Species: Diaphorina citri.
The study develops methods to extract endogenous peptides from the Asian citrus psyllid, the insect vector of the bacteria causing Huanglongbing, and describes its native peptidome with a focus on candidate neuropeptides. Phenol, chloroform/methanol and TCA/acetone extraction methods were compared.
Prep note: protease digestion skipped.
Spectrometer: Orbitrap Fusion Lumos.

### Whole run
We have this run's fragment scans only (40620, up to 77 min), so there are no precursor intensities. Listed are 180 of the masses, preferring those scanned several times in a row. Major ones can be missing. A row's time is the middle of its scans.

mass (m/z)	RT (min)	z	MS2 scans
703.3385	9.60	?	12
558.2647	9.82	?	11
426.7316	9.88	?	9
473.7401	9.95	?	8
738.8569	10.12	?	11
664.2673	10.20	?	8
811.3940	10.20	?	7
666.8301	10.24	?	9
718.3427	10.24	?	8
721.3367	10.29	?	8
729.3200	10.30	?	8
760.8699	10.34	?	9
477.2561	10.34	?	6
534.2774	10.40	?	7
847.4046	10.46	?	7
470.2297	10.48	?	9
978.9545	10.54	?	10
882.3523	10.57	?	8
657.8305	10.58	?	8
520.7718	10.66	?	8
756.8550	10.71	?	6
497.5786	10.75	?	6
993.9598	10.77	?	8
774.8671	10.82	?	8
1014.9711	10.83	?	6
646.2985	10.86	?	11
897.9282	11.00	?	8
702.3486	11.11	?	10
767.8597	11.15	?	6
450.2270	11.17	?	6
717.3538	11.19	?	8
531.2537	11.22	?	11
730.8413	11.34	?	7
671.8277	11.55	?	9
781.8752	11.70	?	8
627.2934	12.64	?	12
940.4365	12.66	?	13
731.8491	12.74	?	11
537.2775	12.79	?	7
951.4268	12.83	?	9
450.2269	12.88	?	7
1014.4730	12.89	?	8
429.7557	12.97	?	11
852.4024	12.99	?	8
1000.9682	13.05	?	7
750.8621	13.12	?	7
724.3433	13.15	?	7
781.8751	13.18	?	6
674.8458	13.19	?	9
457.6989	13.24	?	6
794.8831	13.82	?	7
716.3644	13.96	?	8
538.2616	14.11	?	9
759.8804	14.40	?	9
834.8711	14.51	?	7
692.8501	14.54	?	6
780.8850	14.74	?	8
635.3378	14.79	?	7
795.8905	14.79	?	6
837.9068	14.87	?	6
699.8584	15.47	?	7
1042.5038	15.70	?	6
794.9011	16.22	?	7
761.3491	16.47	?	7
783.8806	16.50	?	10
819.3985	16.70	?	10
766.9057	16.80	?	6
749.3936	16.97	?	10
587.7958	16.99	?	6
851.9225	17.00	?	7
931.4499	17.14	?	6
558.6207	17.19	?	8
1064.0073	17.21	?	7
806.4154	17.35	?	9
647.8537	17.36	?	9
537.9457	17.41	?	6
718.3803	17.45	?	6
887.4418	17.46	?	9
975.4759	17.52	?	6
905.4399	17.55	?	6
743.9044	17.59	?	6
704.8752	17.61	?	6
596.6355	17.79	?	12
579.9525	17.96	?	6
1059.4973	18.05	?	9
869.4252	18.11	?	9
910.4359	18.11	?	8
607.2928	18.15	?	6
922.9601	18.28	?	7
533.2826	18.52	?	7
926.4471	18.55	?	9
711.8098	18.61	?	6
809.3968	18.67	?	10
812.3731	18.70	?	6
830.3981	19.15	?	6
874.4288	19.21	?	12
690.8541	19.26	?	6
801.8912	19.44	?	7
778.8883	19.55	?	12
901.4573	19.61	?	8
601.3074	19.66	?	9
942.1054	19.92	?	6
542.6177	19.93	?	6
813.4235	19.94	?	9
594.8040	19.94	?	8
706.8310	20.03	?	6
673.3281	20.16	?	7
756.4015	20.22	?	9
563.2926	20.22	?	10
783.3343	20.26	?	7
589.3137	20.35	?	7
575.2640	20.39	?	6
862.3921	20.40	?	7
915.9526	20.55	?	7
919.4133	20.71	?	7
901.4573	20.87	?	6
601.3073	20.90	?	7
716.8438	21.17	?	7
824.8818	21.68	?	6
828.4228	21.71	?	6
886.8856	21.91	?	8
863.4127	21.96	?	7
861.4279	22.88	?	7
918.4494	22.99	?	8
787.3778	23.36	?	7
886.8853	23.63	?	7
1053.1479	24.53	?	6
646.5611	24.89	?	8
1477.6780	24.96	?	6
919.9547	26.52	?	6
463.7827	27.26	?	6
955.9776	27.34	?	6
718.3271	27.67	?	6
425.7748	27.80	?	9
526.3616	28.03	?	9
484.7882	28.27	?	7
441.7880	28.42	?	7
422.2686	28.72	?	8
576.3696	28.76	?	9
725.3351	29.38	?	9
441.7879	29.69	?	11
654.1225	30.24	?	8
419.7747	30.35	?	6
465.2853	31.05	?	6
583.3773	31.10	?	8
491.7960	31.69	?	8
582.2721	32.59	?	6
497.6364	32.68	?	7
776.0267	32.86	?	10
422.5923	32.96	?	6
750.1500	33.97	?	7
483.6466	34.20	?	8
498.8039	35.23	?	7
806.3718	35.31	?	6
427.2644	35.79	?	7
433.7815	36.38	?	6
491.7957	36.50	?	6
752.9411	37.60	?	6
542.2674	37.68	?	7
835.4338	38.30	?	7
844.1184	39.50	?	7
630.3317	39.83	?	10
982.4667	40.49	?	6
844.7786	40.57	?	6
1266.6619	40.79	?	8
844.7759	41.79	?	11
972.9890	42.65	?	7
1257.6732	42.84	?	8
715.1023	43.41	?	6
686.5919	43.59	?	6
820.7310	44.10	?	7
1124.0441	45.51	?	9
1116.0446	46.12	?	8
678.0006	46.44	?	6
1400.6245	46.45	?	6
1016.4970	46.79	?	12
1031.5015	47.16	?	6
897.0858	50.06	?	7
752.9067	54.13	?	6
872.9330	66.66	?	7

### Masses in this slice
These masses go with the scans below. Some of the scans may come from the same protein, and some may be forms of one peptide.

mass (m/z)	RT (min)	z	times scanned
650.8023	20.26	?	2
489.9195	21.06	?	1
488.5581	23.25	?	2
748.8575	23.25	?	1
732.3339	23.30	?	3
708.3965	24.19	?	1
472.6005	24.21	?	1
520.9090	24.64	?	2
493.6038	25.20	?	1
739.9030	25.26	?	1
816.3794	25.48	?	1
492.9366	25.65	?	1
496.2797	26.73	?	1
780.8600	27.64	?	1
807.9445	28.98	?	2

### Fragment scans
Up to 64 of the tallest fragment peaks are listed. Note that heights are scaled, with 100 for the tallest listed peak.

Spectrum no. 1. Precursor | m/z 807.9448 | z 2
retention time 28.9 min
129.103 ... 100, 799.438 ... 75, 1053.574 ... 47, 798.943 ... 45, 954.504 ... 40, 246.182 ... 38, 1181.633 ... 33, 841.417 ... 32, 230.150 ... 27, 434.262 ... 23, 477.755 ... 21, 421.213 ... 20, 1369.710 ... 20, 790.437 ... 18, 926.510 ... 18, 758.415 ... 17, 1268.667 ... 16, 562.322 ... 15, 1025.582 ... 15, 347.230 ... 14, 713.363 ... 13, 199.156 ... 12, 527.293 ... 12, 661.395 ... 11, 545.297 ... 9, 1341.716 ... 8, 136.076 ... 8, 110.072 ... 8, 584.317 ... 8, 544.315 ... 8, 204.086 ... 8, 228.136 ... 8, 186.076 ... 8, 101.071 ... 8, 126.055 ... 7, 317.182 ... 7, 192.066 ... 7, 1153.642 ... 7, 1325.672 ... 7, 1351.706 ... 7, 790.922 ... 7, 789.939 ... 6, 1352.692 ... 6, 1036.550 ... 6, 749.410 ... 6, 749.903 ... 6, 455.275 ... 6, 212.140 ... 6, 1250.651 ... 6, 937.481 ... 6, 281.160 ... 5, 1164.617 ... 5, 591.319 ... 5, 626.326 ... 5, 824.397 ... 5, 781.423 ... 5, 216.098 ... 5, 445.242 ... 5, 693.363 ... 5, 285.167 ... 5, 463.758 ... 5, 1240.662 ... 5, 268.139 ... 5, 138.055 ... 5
Fragment assignments: {"101.071": "a1", "212.140": "internal-TK-H2O", "216.098": "internal-QS", "228.136": "internal-VQ", "230.150": "internal-TK", "246.182": "y2", "268.139": "b2-NH3", "285.167": "b2", "317.182": "internal-STK", "347.230": "y3", "421.213": "b7++", "434.262": "y4", "445.242": "internal-QSTK", "455.275": "b4", "477.755": "b8++", "527.293": "b9++", "544.315": "y5-H2O", "545.297": "y5-NH3", "562.322": "y5", "584.317": "b5", "591.319": "b10++", "626.326": "b11-NH3++", "661.395": "y6", "713.363": "b6", "749.410": "b13++", "798.943": "precursor-H2O++", "799.438": "precursor-NH3++", "824.397": "b7-NH3", "841.417": "b7", "926.510": "a8", "937.481": "b8-NH3", "954.504": "b8", "1025.582": "a9", "1036.550": "b9-NH3", "1053.574": "b9", "1153.642": "a10", "1181.633": "b10", "1240.662": "a11", "1250.651": "b11-H2O", "1268.667": "b11", "1341.716": "a12", "1351.706": "b12-H2O", "1352.692": "b12-NH3", "1369.710": "b12"}
Proposed peptide: QRAVEEQIVQSTKV
Chance of being right: 99%
From: Aspartate, glycine, lysine and serine-rich protein (LOC103512488, A0A3Q0IZR5)

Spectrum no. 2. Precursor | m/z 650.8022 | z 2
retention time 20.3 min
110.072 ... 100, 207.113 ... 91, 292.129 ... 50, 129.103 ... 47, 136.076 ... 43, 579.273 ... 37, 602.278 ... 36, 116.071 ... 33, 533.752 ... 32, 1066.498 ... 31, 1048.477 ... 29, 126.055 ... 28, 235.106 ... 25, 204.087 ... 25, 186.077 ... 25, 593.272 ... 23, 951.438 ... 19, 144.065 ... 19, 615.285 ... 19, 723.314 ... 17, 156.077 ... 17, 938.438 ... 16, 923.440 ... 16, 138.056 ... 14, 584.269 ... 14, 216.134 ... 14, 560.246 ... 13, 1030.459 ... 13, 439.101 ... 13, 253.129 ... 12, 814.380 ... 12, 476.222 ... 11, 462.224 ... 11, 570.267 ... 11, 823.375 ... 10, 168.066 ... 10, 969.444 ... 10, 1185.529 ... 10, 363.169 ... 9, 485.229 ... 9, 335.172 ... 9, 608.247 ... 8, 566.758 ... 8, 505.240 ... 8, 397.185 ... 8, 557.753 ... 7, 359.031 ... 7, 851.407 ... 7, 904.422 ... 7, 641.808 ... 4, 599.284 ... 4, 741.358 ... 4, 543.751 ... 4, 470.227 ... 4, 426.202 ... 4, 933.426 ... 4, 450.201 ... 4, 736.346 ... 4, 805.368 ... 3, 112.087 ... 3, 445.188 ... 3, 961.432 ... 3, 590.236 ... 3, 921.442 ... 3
Fragment assignments: {"110.072": "immonium H", "116.071": "y1", "136.076": "immonium Y", "207.113": "a2", "216.134": "internal-SK", "235.106": "b2", "253.129": "y2", "292.129": "b3", "335.172": "a4", "363.169": "b4", "397.185": "y4", "426.202": "y7++", "450.201": "b5", "505.240": "y9++", "533.752": "y10++", "560.246": "y5", "584.269": "b11-H2O++", "593.272": "b11++", "615.285": "y11++", "723.314": "y6", "741.358": "b7", "851.407": "y7", "904.422": "b8", "938.438": "y8", "961.432": "b9", "1030.459": "b10-H2O", "1048.477": "b10", "1066.498": "y10", "1185.529": "b11"}
Proposed peptide: AYGASKYYGSHP
Chance of being right: 99%
From: Cuticle protein 12.5-like isoform X1 (LOC103514025, A0A1S3D9B9)

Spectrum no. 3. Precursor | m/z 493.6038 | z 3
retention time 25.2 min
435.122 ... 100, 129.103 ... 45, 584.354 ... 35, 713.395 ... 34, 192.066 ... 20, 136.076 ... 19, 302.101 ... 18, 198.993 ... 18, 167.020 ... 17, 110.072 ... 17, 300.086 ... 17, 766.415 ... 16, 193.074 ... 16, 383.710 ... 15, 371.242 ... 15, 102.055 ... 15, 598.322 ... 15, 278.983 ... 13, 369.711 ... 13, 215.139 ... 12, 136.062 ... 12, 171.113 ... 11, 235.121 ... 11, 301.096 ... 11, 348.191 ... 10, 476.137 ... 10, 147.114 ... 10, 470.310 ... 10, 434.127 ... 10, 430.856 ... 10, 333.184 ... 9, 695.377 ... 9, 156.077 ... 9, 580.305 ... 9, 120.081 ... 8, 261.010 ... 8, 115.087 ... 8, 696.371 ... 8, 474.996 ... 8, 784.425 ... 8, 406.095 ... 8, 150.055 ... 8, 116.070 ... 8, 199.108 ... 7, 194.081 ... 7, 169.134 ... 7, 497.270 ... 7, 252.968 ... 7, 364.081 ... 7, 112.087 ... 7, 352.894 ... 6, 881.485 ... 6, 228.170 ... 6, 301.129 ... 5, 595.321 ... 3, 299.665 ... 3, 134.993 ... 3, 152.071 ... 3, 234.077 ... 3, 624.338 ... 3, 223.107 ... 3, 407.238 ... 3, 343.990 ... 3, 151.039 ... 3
Fragment assignments: {"102.055": "immonium E", "112.087": "immonium R-NH3", "171.113": "a2", "199.108": "b2", "215.139": "y2", "299.665": "b6++", "348.191": "b7++", "371.242": "y3", "383.710": "b8++", "470.310": "y4", "497.270": "internal-PVKGD", "580.305": "b6-H2O", "584.354": "y5", "598.322": "b6", "695.377": "b7", "696.371": "y6-NH3", "713.395": "y6", "766.415": "b8", "784.425": "y7", "881.485": "y8"}
Proposed peptide: TPVKGDPAENVRPV
Chance of being right: 99%
From: Dormancy-associated protein 2-like isoform X1 (LOC103515838, A0A1S3DC73)

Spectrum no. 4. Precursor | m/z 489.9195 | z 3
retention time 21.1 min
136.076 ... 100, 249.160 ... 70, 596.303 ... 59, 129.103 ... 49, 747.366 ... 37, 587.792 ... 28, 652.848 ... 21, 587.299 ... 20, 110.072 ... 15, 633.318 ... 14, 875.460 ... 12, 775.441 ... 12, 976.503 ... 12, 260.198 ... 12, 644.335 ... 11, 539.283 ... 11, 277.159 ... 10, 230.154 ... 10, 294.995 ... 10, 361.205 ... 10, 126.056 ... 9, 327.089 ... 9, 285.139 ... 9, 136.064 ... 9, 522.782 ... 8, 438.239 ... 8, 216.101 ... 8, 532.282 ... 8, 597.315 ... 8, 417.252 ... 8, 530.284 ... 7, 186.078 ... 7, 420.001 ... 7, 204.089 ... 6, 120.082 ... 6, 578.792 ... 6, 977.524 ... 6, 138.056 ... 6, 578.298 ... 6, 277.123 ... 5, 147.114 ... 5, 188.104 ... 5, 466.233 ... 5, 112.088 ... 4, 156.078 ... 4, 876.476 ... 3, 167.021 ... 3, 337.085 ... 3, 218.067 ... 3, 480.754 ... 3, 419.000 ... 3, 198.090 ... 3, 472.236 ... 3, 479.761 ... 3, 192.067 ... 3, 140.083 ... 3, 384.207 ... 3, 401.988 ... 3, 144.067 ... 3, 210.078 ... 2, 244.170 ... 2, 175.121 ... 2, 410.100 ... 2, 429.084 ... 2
Fragment assignments: {"112.088": "immonium R-NH3", "136.076": "immonium Y", "188.104": "internal-NT-CO", "198.090": "internal-NT-H2O", "216.101": "internal-NT", "249.160": "a2", "277.159": "b2", "361.205": "b6++", "417.252": "y3", "438.239": "y7++", "479.761": "y8-H2O++", "530.284": "y9-H2O++", "532.282": "y4", "539.283": "y9++", "587.299": "y10-H2O++", "587.792": "y10-NH3++", "596.303": "y10++", "633.318": "y5", "644.335": "y11-NH3++", "652.848": "y11++", "747.366": "y6", "875.460": "y7", "976.503": "y8"}
Proposed peptide: YINTTKNTDRIE
Chance of being right: 99%
From: Uncharacterized protein LOC103522857 (LOC103522857, A0A1S3DQC2)

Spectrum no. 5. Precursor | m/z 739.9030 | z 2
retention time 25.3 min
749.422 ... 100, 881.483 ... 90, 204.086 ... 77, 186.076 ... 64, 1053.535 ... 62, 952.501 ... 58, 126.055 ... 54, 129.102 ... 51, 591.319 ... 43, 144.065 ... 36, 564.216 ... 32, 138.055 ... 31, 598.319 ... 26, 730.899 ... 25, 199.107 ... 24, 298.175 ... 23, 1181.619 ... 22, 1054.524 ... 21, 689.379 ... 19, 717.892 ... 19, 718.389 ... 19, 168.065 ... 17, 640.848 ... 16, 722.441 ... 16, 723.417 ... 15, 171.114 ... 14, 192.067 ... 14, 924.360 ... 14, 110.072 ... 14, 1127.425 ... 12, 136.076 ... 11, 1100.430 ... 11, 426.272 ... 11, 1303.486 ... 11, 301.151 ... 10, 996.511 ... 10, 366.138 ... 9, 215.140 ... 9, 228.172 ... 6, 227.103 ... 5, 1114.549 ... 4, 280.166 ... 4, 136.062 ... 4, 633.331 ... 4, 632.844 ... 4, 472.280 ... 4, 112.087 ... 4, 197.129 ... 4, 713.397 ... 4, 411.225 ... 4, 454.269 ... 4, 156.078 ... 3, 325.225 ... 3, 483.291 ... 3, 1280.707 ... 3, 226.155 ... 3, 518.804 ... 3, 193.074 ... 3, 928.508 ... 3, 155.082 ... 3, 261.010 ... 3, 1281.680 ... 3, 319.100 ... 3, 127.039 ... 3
The same neutral mass as scan 3, in a different charge state and at about the same time. Recurring here: that scan's b2, b6, y2, y6 and y8.
Fragment assignments: {"112.087": "immonium R-NH3", "171.114": "a2", "197.129": "y2-H2O", "199.107": "b2", "215.140": "y2", "280.166": "b3-H2O", "298.175": "b3", "301.151": "internal-KGD", "325.225": "internal-PVK", "426.272": "b4", "483.291": "b5", "591.319": "y11++", "598.319": "b6", "632.844": "b12++", "640.848": "y12++", "689.379": "y13++", "713.397": "y6", "730.899": "precursor-H2O++", "881.483": "y8", "996.511": "y9", "1053.535": "y10", "1181.619": "y11", "1280.707": "y12"}
Proposed peptide: TPVKGDPAENVRPV
Chance of being right: 99%
From: Dormancy-associated protein 2-like isoform X1 (LOC103515838, A0A1S3DC73)

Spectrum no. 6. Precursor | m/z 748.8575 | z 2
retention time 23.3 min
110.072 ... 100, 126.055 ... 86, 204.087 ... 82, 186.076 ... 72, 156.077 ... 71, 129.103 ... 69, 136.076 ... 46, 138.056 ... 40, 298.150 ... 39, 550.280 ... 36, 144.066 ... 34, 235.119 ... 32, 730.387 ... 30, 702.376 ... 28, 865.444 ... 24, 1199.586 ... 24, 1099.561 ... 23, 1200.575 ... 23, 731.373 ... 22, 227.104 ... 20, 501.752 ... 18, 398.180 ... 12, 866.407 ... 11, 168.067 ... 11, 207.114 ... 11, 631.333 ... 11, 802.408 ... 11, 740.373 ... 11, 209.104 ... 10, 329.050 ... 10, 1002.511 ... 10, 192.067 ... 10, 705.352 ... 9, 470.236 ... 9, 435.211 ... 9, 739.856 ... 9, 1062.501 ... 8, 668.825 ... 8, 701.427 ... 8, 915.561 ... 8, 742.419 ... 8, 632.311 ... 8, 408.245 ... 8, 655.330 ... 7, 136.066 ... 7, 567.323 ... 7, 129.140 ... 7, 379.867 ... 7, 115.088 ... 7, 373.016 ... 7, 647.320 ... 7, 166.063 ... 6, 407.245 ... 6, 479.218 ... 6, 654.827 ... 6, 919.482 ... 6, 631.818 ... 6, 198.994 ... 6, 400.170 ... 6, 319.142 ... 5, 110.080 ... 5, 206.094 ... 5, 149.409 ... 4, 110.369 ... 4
Fragment assignments: {"110.072": "immonium H", "136.076": "immonium Y", "207.114": "a2", "298.150": "y3", "398.180": "b6++", "435.211": "y4", "501.752": "y9++", "550.280": "y10++", "631.333": "y6", "631.818": "y11++", "668.825": "b11++", "702.376": "y7", "739.856": "precursor-H2O++", "865.444": "y8", "866.407": "b7", "1002.511": "y9", "1062.501": "b9", "1099.561": "y10", "1199.586": "b10"}
Proposed peptide: AYYPHYAPVHHAA
Chance of being right: 99%
From: Cuticle protein 7-like (LOC103518903, A0A1S3DI95)

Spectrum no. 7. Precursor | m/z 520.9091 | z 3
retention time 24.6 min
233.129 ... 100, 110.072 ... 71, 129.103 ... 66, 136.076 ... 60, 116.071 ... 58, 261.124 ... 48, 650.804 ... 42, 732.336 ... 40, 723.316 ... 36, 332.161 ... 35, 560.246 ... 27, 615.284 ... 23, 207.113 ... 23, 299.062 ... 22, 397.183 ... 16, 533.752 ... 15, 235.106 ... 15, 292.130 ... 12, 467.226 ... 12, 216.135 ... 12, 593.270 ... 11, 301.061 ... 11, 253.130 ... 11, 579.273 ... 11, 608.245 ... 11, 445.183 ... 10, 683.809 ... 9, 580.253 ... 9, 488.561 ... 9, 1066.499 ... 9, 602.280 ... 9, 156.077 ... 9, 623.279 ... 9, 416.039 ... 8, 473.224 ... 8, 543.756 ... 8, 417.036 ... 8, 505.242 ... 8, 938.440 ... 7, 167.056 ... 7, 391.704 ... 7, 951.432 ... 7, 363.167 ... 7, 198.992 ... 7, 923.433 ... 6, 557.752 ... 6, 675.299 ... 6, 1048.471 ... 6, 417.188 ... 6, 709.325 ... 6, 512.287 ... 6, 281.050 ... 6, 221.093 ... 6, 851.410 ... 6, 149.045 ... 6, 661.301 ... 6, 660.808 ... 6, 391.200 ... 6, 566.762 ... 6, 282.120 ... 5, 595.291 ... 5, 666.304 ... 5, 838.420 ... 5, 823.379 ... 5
Compared with scan 2, the neutral mass is about 260.12 Da heavier. The peaks in common include that scan's y5, y6, y7, y8, y9++, y10, y10++ and y11++. Shifted by that mass: that scan's b4 to 623.279 (b6 here).
Fragment assignments: {"110.072": "immonium H", "116.071": "y1", "136.076": "immonium Y", "207.113": "internal-YA-CO", "216.135": "internal-SK", "221.093": "internal-YG", "233.129": "a2", "235.106": "internal-YA", "253.130": "y2", "261.124": "b2", "282.120": "internal-GSH", "292.130": "internal-AYG", "332.161": "b3", "363.167": "internal-AYGA", "397.183": "y4", "445.183": "internal-YGSH", "488.561": "y13+++", "505.242": "y9++", "533.752": "y10++", "560.246": "y5", "595.291": "a6", "602.280": "b11-H2O++", "615.284": "y11++", "623.279": "b6", "650.804": "y12++", "723.316": "y6", "732.336": "y13++", "851.410": "y7", "938.440": "y8", "1066.499": "y10"}
Proposed peptide: PYAYGASKYYGSHP
Chance of being right: 99%
From: Cuticle protein 12.5-like isoform X1 (LOC103514025, A0A1S3D9B9)

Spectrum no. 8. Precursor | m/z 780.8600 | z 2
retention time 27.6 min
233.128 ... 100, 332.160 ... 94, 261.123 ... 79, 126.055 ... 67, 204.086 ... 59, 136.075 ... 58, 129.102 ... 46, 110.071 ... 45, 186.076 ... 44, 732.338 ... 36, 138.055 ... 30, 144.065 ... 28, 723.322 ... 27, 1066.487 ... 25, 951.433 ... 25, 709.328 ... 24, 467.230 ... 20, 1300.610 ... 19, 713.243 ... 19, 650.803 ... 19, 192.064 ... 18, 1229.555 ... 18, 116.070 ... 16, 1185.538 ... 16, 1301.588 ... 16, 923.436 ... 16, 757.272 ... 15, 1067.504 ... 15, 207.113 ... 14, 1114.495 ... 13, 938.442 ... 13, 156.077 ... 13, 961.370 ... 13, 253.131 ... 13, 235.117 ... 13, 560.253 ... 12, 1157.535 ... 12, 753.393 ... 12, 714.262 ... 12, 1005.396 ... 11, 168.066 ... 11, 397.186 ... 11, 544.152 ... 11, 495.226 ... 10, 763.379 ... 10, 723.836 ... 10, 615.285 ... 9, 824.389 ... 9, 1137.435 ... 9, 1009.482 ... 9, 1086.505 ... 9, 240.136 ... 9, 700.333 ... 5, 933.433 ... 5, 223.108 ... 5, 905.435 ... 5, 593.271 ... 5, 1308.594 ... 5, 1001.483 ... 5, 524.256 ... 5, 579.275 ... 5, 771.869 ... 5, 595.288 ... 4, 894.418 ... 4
Same neutral mass as scan 7, in a different charge state, but 3 min later. Recurring here: scan 7's y4, y5, y6, y8, y10, y11++, y12++ and y13++.
Fragment assignments: {"110.071": "immonium H", "116.070": "y1", "136.075": "immonium Y", "233.128": "a2", "253.131": "y2", "261.123": "b2", "332.160": "b3", "397.186": "y4", "467.230": "a4", "495.226": "b4", "560.253": "y5", "615.285": "y11++", "650.803": "y12++", "723.322": "y6", "732.338": "y13++", "771.869": "precursor-H2O++", "938.442": "y8", "1001.483": "b9", "1009.482": "y9", "1066.487": "y10", "1229.555": "y11", "1300.610": "y12", "1308.594": "b12"}
Proposed peptide: PYAYGASKYYGSHP
Chance of being right: 99%
From: Cuticle protein 12.5-like isoform X1 (LOC103514025, A0A1S3D9B9)

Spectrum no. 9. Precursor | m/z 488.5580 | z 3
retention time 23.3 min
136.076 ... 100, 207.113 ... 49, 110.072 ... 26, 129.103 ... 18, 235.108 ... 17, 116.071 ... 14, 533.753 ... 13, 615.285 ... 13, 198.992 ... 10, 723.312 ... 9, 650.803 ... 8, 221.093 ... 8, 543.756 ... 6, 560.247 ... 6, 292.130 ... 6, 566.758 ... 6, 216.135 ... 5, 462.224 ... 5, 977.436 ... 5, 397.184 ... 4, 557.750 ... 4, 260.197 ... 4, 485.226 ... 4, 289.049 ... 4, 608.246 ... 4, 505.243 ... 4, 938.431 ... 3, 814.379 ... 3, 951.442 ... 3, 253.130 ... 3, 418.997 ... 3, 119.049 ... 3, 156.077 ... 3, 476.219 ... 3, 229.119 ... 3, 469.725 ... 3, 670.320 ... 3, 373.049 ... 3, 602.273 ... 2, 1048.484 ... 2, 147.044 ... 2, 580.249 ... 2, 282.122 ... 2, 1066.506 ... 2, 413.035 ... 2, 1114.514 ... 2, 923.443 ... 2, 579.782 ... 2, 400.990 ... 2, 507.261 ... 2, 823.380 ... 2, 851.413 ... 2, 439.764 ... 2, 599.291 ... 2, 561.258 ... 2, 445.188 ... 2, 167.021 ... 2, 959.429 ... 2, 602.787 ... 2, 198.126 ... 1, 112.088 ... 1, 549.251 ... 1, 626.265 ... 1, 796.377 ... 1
Relative to scan 8, the neutral mass is about 97.05 Da lighter. Recurring here: that scan's y2, y4, y5, y6, y8, y10, y11++ and y12++. Moved by the same mass: scan 8's b3 to 235.108 (b2 here).
Fragment assignments: {"110.072": "immonium H", "116.071": "y1", "136.076": "immonium Y", "198.126": "internal-SK-H2O", "207.113": "a2", "216.135": "internal-SK", "221.093": "internal-YG", "235.108": "b2", "253.130": "y2", "282.122": "internal-GSH", "292.130": "internal-AYG", "397.184": "y4", "469.725": "y8++", "505.243": "y9++", "533.753": "y10++", "560.247": "y5", "615.285": "y11++", "650.803": "y12++", "723.312": "y6", "851.413": "y7", "938.431": "y8", "1048.484": "y10-H2O", "1066.506": "y10"}
Proposed peptide: YAYGASKYYGSHP
Chance of being right: 99%
From: Cuticle protein 12.5-like isoform X1 (LOC103514025, A0A1S3D9B9)

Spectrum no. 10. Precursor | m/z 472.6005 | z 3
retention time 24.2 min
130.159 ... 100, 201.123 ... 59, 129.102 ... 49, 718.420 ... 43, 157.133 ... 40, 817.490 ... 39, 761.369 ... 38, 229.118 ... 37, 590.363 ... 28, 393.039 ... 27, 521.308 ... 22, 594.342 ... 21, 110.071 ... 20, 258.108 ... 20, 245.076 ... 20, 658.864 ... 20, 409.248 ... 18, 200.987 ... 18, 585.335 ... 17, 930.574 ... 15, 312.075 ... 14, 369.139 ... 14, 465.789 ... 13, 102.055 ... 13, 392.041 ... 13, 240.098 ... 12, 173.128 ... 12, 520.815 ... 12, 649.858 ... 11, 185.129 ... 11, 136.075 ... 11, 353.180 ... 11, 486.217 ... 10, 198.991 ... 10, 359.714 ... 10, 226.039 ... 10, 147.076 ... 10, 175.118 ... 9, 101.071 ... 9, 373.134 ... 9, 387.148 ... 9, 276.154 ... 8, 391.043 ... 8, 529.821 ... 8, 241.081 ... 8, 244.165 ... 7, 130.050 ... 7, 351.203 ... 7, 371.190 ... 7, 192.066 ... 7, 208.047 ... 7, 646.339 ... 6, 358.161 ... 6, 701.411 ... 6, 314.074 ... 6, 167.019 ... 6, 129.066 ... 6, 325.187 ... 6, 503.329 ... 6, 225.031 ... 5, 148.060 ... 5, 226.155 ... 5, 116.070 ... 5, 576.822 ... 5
Fragment assignments: {"101.071": "immonium Q", "102.055": "immonium E", "175.118": "y1", "201.123": "a2", "229.118": "b2", "351.203": "y6-NH3++", "353.180": "internal-EQI-H2O", "358.161": "b3", "359.714": "y6++", "369.139": "internal-EEQ-H2O", "371.190": "internal-EQI", "387.148": "internal-EEQ", "409.248": "y7++", "465.789": "y8++", "486.217": "b4", "503.329": "y4", "520.815": "y9-H2O++", "521.308": "y9-NH3++", "529.821": "y9++", "585.335": "y10-H2O++", "590.363": "y5", "594.342": "y10++", "649.858": "y11-H2O++", "658.864": "y11++", "718.420": "y6", "817.490": "y7", "930.574": "y8"}
Proposed peptide: VEEQIVQSTKVR
Chance of being right: 99%
From: Aspartate, glycine, lysine and serine-rich protein (LOC103512488, A0A3Q0IZR5)

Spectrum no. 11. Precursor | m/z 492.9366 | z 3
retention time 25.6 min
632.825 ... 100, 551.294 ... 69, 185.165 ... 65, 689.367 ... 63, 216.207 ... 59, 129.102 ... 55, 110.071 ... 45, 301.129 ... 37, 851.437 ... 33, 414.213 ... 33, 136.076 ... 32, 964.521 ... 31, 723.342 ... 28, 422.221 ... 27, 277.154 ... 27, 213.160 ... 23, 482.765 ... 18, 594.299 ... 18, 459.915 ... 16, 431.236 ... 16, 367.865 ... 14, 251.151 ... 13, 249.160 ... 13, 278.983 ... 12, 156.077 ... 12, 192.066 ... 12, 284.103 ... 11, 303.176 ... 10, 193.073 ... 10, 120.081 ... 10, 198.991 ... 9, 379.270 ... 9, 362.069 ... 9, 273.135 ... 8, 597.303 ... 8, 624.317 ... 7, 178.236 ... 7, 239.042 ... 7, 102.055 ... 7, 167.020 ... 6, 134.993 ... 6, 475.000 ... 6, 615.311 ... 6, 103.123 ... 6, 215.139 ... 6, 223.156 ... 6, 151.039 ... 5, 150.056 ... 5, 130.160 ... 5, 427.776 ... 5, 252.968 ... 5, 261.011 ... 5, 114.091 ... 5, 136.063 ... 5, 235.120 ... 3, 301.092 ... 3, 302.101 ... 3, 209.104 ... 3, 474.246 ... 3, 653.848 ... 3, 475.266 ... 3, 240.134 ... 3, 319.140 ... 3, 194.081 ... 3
Fragment assignments: {"102.055": "immonium E", "110.071": "immonium H", "136.076": "immonium Y", "185.165": "a2", "213.160": "b2", "223.156": "internal-HL-CO", "249.160": "internal-LY-CO", "251.151": "internal-HL", "273.135": "internal-YH-CO", "277.154": "internal-LY", "301.129": "internal-YH", "303.176": "y3", "367.865": "y9+++", "414.213": "y4-NH3", "422.221": "y10+++", "431.236": "y4", "459.915": "y11+++", "474.246": "y8-NH3++", "482.765": "y8++", "551.294": "y9++", "594.299": "y5", "624.317": "y10-NH3++", "632.825": "y10++", "689.367": "y11++", "723.342": "y6", "851.437": "y7", "964.521": "y8"}
Proposed peptide: VLYHLKEYQGRA
Chance of being right: 99%
From: Uncharacterized protein LOC108252800 (LOC108252800, A0A1S4EFZ6)

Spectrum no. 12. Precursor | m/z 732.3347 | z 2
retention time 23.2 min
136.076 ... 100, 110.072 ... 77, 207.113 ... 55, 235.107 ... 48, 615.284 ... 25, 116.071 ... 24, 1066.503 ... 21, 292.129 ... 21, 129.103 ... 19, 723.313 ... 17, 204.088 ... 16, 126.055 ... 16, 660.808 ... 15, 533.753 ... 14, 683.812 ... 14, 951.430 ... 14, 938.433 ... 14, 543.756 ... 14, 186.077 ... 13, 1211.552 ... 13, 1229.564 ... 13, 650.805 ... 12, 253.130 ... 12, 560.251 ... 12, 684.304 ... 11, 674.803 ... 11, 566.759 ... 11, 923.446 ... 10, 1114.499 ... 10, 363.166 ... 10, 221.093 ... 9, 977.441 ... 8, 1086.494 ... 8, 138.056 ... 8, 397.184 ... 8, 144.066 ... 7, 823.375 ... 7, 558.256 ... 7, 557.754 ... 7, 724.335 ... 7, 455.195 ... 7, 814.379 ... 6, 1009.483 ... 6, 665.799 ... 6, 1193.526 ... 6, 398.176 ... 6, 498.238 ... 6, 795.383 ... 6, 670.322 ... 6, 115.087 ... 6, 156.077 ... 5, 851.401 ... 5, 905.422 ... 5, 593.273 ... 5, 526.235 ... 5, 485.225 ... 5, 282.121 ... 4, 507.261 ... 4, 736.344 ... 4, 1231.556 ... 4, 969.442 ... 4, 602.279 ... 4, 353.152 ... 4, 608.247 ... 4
Same neutral mass as scan 9, at another charge and at about the same time. The peaks in common include that scan's y5, y6, y7, y8, y10, y10++, y11++ and y12++.
Fragment assignments: {"110.072": "immonium H", "116.071": "y1", "136.076": "immonium Y", "207.113": "a2", "221.093": "internal-YG", "235.107": "b2", "253.130": "y2", "282.121": "internal-GSH", "292.129": "internal-AYG", "353.152": "y6-H2O++", "363.166": "internal-AYGA", "397.184": "y4", "398.176": "b3", "455.195": "b4", "498.238": "a5", "526.235": "b5", "533.753": "y10++", "560.251": "y5", "615.284": "y11++", "650.805": "y12++", "665.799": "b12-H2O++", "674.803": "b12++", "723.313": "y6", "724.335": "b7-NH3", "851.401": "y7", "938.433": "y8", "1009.483": "y9", "1066.503": "y10", "1193.526": "b11-H2O", "1211.552": "b11", "1229.564": "y11"}
Proposed peptide: YAYGASKYYGSHP
Chance of being right: 99%
From: Cuticle protein 12.5-like isoform X1 (LOC103514025, A0A1S3D9B9)

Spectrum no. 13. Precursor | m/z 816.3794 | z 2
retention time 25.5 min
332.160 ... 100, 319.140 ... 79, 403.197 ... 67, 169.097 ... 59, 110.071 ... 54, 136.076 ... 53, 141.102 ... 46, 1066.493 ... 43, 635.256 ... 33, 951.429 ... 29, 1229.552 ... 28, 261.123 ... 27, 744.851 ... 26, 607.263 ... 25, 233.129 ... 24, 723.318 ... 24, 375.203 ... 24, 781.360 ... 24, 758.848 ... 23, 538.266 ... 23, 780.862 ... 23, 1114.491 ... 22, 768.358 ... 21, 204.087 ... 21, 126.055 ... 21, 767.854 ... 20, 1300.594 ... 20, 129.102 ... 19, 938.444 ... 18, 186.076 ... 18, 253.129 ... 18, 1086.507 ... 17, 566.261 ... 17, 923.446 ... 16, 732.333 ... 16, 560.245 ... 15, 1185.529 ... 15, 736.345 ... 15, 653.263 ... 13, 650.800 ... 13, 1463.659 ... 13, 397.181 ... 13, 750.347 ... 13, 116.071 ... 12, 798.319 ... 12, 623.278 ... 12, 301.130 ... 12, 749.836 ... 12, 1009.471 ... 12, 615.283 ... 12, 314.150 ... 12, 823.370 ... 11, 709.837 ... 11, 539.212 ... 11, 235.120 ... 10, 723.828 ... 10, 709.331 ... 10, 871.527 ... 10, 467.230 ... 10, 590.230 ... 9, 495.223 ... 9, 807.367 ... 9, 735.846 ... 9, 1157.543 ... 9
Compared with scan 7, this peptide measures about 71.04 Da heavier. Shared peaks include that scan's y4, y5, y6, y8, y10, y11++, y12++ and y13++. Shifted by that mass: that scan's b2 to 332.160 (b3 here), b3 to 403.197 (b4 here).
Fragment assignments: {"110.071": "immonium H", "116.071": "y1", "136.076": "immonium Y", "141.102": "a2", "169.097": "b2", "233.129": "internal-PY-CO", "235.120": "y2-H2O", "253.129": "y2", "261.123": "internal-PY", "314.150": "b3-H2O", "332.160": "b3", "375.203": "a4", "397.181": "y4", "403.197": "b4", "495.223": "internal-PYAY", "538.266": "a5", "560.245": "y5", "566.261": "b5", "615.283": "y11++", "623.278": "b6", "650.800": "y12++", "723.318": "y6", "723.828": "y13-NH3++", "732.333": "y13++", "749.836": "b14-H2O++", "758.848": "b14++", "780.862": "y14++", "781.360": "b8", "807.367": "precursor-H2O++", "938.444": "y8", "1009.471": "y9", "1066.493": "y10", "1229.552": "y11", "1300.594": "y12", "1463.659": "y13"}
Proposed peptide: APYAYGASKYYGSHP
Chance of being right: 99%
From: Cuticle protein 12.5-like isoform X1 (LOC103514025, A0A1S3D9B9)

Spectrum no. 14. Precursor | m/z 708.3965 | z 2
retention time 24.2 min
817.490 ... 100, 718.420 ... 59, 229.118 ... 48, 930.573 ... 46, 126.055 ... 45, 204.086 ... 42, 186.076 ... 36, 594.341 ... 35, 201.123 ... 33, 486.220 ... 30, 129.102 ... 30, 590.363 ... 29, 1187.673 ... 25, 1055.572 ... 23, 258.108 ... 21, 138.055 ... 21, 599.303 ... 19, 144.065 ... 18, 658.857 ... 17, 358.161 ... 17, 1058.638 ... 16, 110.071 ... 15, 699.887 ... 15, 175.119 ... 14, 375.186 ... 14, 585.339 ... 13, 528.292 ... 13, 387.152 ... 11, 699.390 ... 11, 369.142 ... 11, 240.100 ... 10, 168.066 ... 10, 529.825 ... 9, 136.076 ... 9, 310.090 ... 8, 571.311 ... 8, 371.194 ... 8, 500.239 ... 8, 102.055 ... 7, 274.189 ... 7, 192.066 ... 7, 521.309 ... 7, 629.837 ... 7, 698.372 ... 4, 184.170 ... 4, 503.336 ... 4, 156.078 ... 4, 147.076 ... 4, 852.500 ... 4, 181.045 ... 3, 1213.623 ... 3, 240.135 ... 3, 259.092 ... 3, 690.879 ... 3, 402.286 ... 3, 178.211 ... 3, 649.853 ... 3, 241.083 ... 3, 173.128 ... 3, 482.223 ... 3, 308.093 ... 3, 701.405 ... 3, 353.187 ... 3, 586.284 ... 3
Same neutral mass as scan 10, in a different charge state and at about the same time. Shared peaks include that scan's y4, y5, y6, y7, y8, y9++, y10++ and y11++.
Fragment assignments: {"102.055": "immonium E", "175.119": "y1", "201.123": "a2", "229.118": "b2", "240.100": "internal-EQ-H2O", "241.083": "internal-EE-H2O", "258.108": "internal-EQ", "259.092": "internal-EE", "274.189": "y2", "358.161": "b3", "369.142": "internal-EEQ-H2O", "371.194": "internal-EQI", "387.152": "internal-EEQ", "402.286": "y3", "486.220": "b4", "500.239": "internal-EEQI", "503.336": "y4", "521.309": "y9-NH3++", "529.825": "y9++", "571.311": "a5", "585.339": "y10-H2O++", "590.363": "y5", "594.341": "y10++", "599.303": "b5", "649.853": "y11-H2O++", "658.857": "y11++", "698.372": "b6", "699.390": "precursor-H2O++", "699.887": "precursor-NH3++", "718.420": "y6", "817.490": "y7", "930.573": "y8", "1058.638": "y9", "1187.673": "y10"}
Proposed peptide: VEEQIVQSTKVR
Chance of being right: 99%
From: Aspartate, glycine, lysine and serine-rich protein (LOC103512488, A0A3Q0IZR5)

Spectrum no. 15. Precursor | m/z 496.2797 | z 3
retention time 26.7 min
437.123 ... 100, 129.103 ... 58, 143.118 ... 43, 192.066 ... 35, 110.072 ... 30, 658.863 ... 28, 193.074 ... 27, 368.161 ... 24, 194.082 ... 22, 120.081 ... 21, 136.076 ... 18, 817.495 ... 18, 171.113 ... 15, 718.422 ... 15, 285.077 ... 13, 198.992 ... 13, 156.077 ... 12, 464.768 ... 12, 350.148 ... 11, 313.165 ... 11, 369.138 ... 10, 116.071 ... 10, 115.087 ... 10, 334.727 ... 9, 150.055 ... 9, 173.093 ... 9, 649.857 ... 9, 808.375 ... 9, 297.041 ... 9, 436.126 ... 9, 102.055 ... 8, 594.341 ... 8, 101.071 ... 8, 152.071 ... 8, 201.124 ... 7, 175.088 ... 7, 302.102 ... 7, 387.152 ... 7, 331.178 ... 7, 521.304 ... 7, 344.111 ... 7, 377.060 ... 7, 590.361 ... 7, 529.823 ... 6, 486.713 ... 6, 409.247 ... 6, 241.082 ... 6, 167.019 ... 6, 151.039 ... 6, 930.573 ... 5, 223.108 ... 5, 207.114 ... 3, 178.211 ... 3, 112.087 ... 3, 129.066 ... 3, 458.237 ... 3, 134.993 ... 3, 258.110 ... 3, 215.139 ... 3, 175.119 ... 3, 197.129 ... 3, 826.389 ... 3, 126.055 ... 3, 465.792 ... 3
Against scan 10, this peptide measures about 71.04 Da heavier. Shared peaks include that scan's y6, y7, y7++, y8, y8++, y9++, y10++ and y11++.
Fragment assignments: {"101.071": "immonium Q", "102.055": "immonium E", "112.087": "immonium R-NH3", "143.118": "a2", "171.113": "b2", "175.119": "y1", "369.138": "internal-EEQ-H2O", "387.152": "internal-EEQ", "409.247": "y7++", "465.792": "y8++", "521.304": "y9-NH3++", "529.823": "y9++", "590.361": "y5", "594.341": "y10++", "649.857": "y11-H2O++", "658.863": "y11++", "718.422": "y6", "817.495": "y7", "930.573": "y8"}
Proposed peptide: AVEEQIVQSTKVR
Chance of being right: 99%
From: Aspartate, glycine, lysine and serine-rich protein (LOC103512488, A0A3Q0IZR5)

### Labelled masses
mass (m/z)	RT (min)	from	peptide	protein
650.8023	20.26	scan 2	AYGASKYYGSHP	Cuticle protein 12.5-like isoform X1 (A0A1S3D9B9)
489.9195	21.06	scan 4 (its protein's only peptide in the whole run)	YINTTKNTDRIE	Uncharacterized protein LOC103522857 (A0A1S3DQC2) (rests on one peptide)
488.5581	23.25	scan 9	YAYGASKYYGSHP	Cuticle protein 12.5-like isoform X1 (A0A1S3D9B9)
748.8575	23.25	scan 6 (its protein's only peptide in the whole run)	AYYPHYAPVHHAA	Cuticle protein 7-like (A0A1S3DI95) (rests on one peptide)
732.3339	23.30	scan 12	YAYGASKYYGSHP	Cuticle protein 12.5-like isoform X1 (A0A1S3D9B9)
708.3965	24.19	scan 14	VEEQIVQSTKVR	Aspartate, glycine, lysine and serine-rich protein (A0A3Q0IZR5)
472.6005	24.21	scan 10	VEEQIVQSTKVR	Aspartate, glycine, lysine and serine-rich protein (A0A3Q0IZR5)
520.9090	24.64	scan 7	PYAYGASKYYGSHP	Cuticle protein 12.5-like isoform X1 (A0A1S3D9B9)
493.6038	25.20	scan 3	TPVKGDPAENVRPV	Dormancy-associated protein 2-like isoform X1 (A0A1S3DC73)
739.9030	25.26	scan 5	TPVKGDPAENVRPV	Dormancy-associated protein 2-like isoform X1 (A0A1S3DC73)
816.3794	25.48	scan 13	APYAYGASKYYGSHP	Cuticle protein 12.5-like isoform X1 (A0A1S3D9B9)
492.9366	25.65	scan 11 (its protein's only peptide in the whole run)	VLYHLKEYQGRA	Uncharacterized protein LOC108252800 (A0A1S4EFZ6) (rests on one peptide)
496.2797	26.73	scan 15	AVEEQIVQSTKVR	Aspartate, glycine, lysine and serine-rich protein (A0A3Q0IZR5)
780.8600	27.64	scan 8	PYAYGASKYYGSHP	Cuticle protein 12.5-like isoform X1 (A0A1S3D9B9)
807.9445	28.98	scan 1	QRAVEEQIVQSTKV	Aspartate, glycine, lysine and serine-rich protein (A0A3Q0IZR5)

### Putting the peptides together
- Scans 1, 10, 14 and 15: 3 peptides of Aspartate, glycine, lysine and serine-rich protein (LOC103512488, A0A3Q0IZR5). These scans cover residues 594-608 of its 643 residues.
- Scans 2, 7, 8, 9, 12 and 13: 4 peptides of Cuticle protein 12.5-like isoform X1 (LOC103514025, A0A1S3D9B9). These scans cover residues 183-197 of its 197 residues.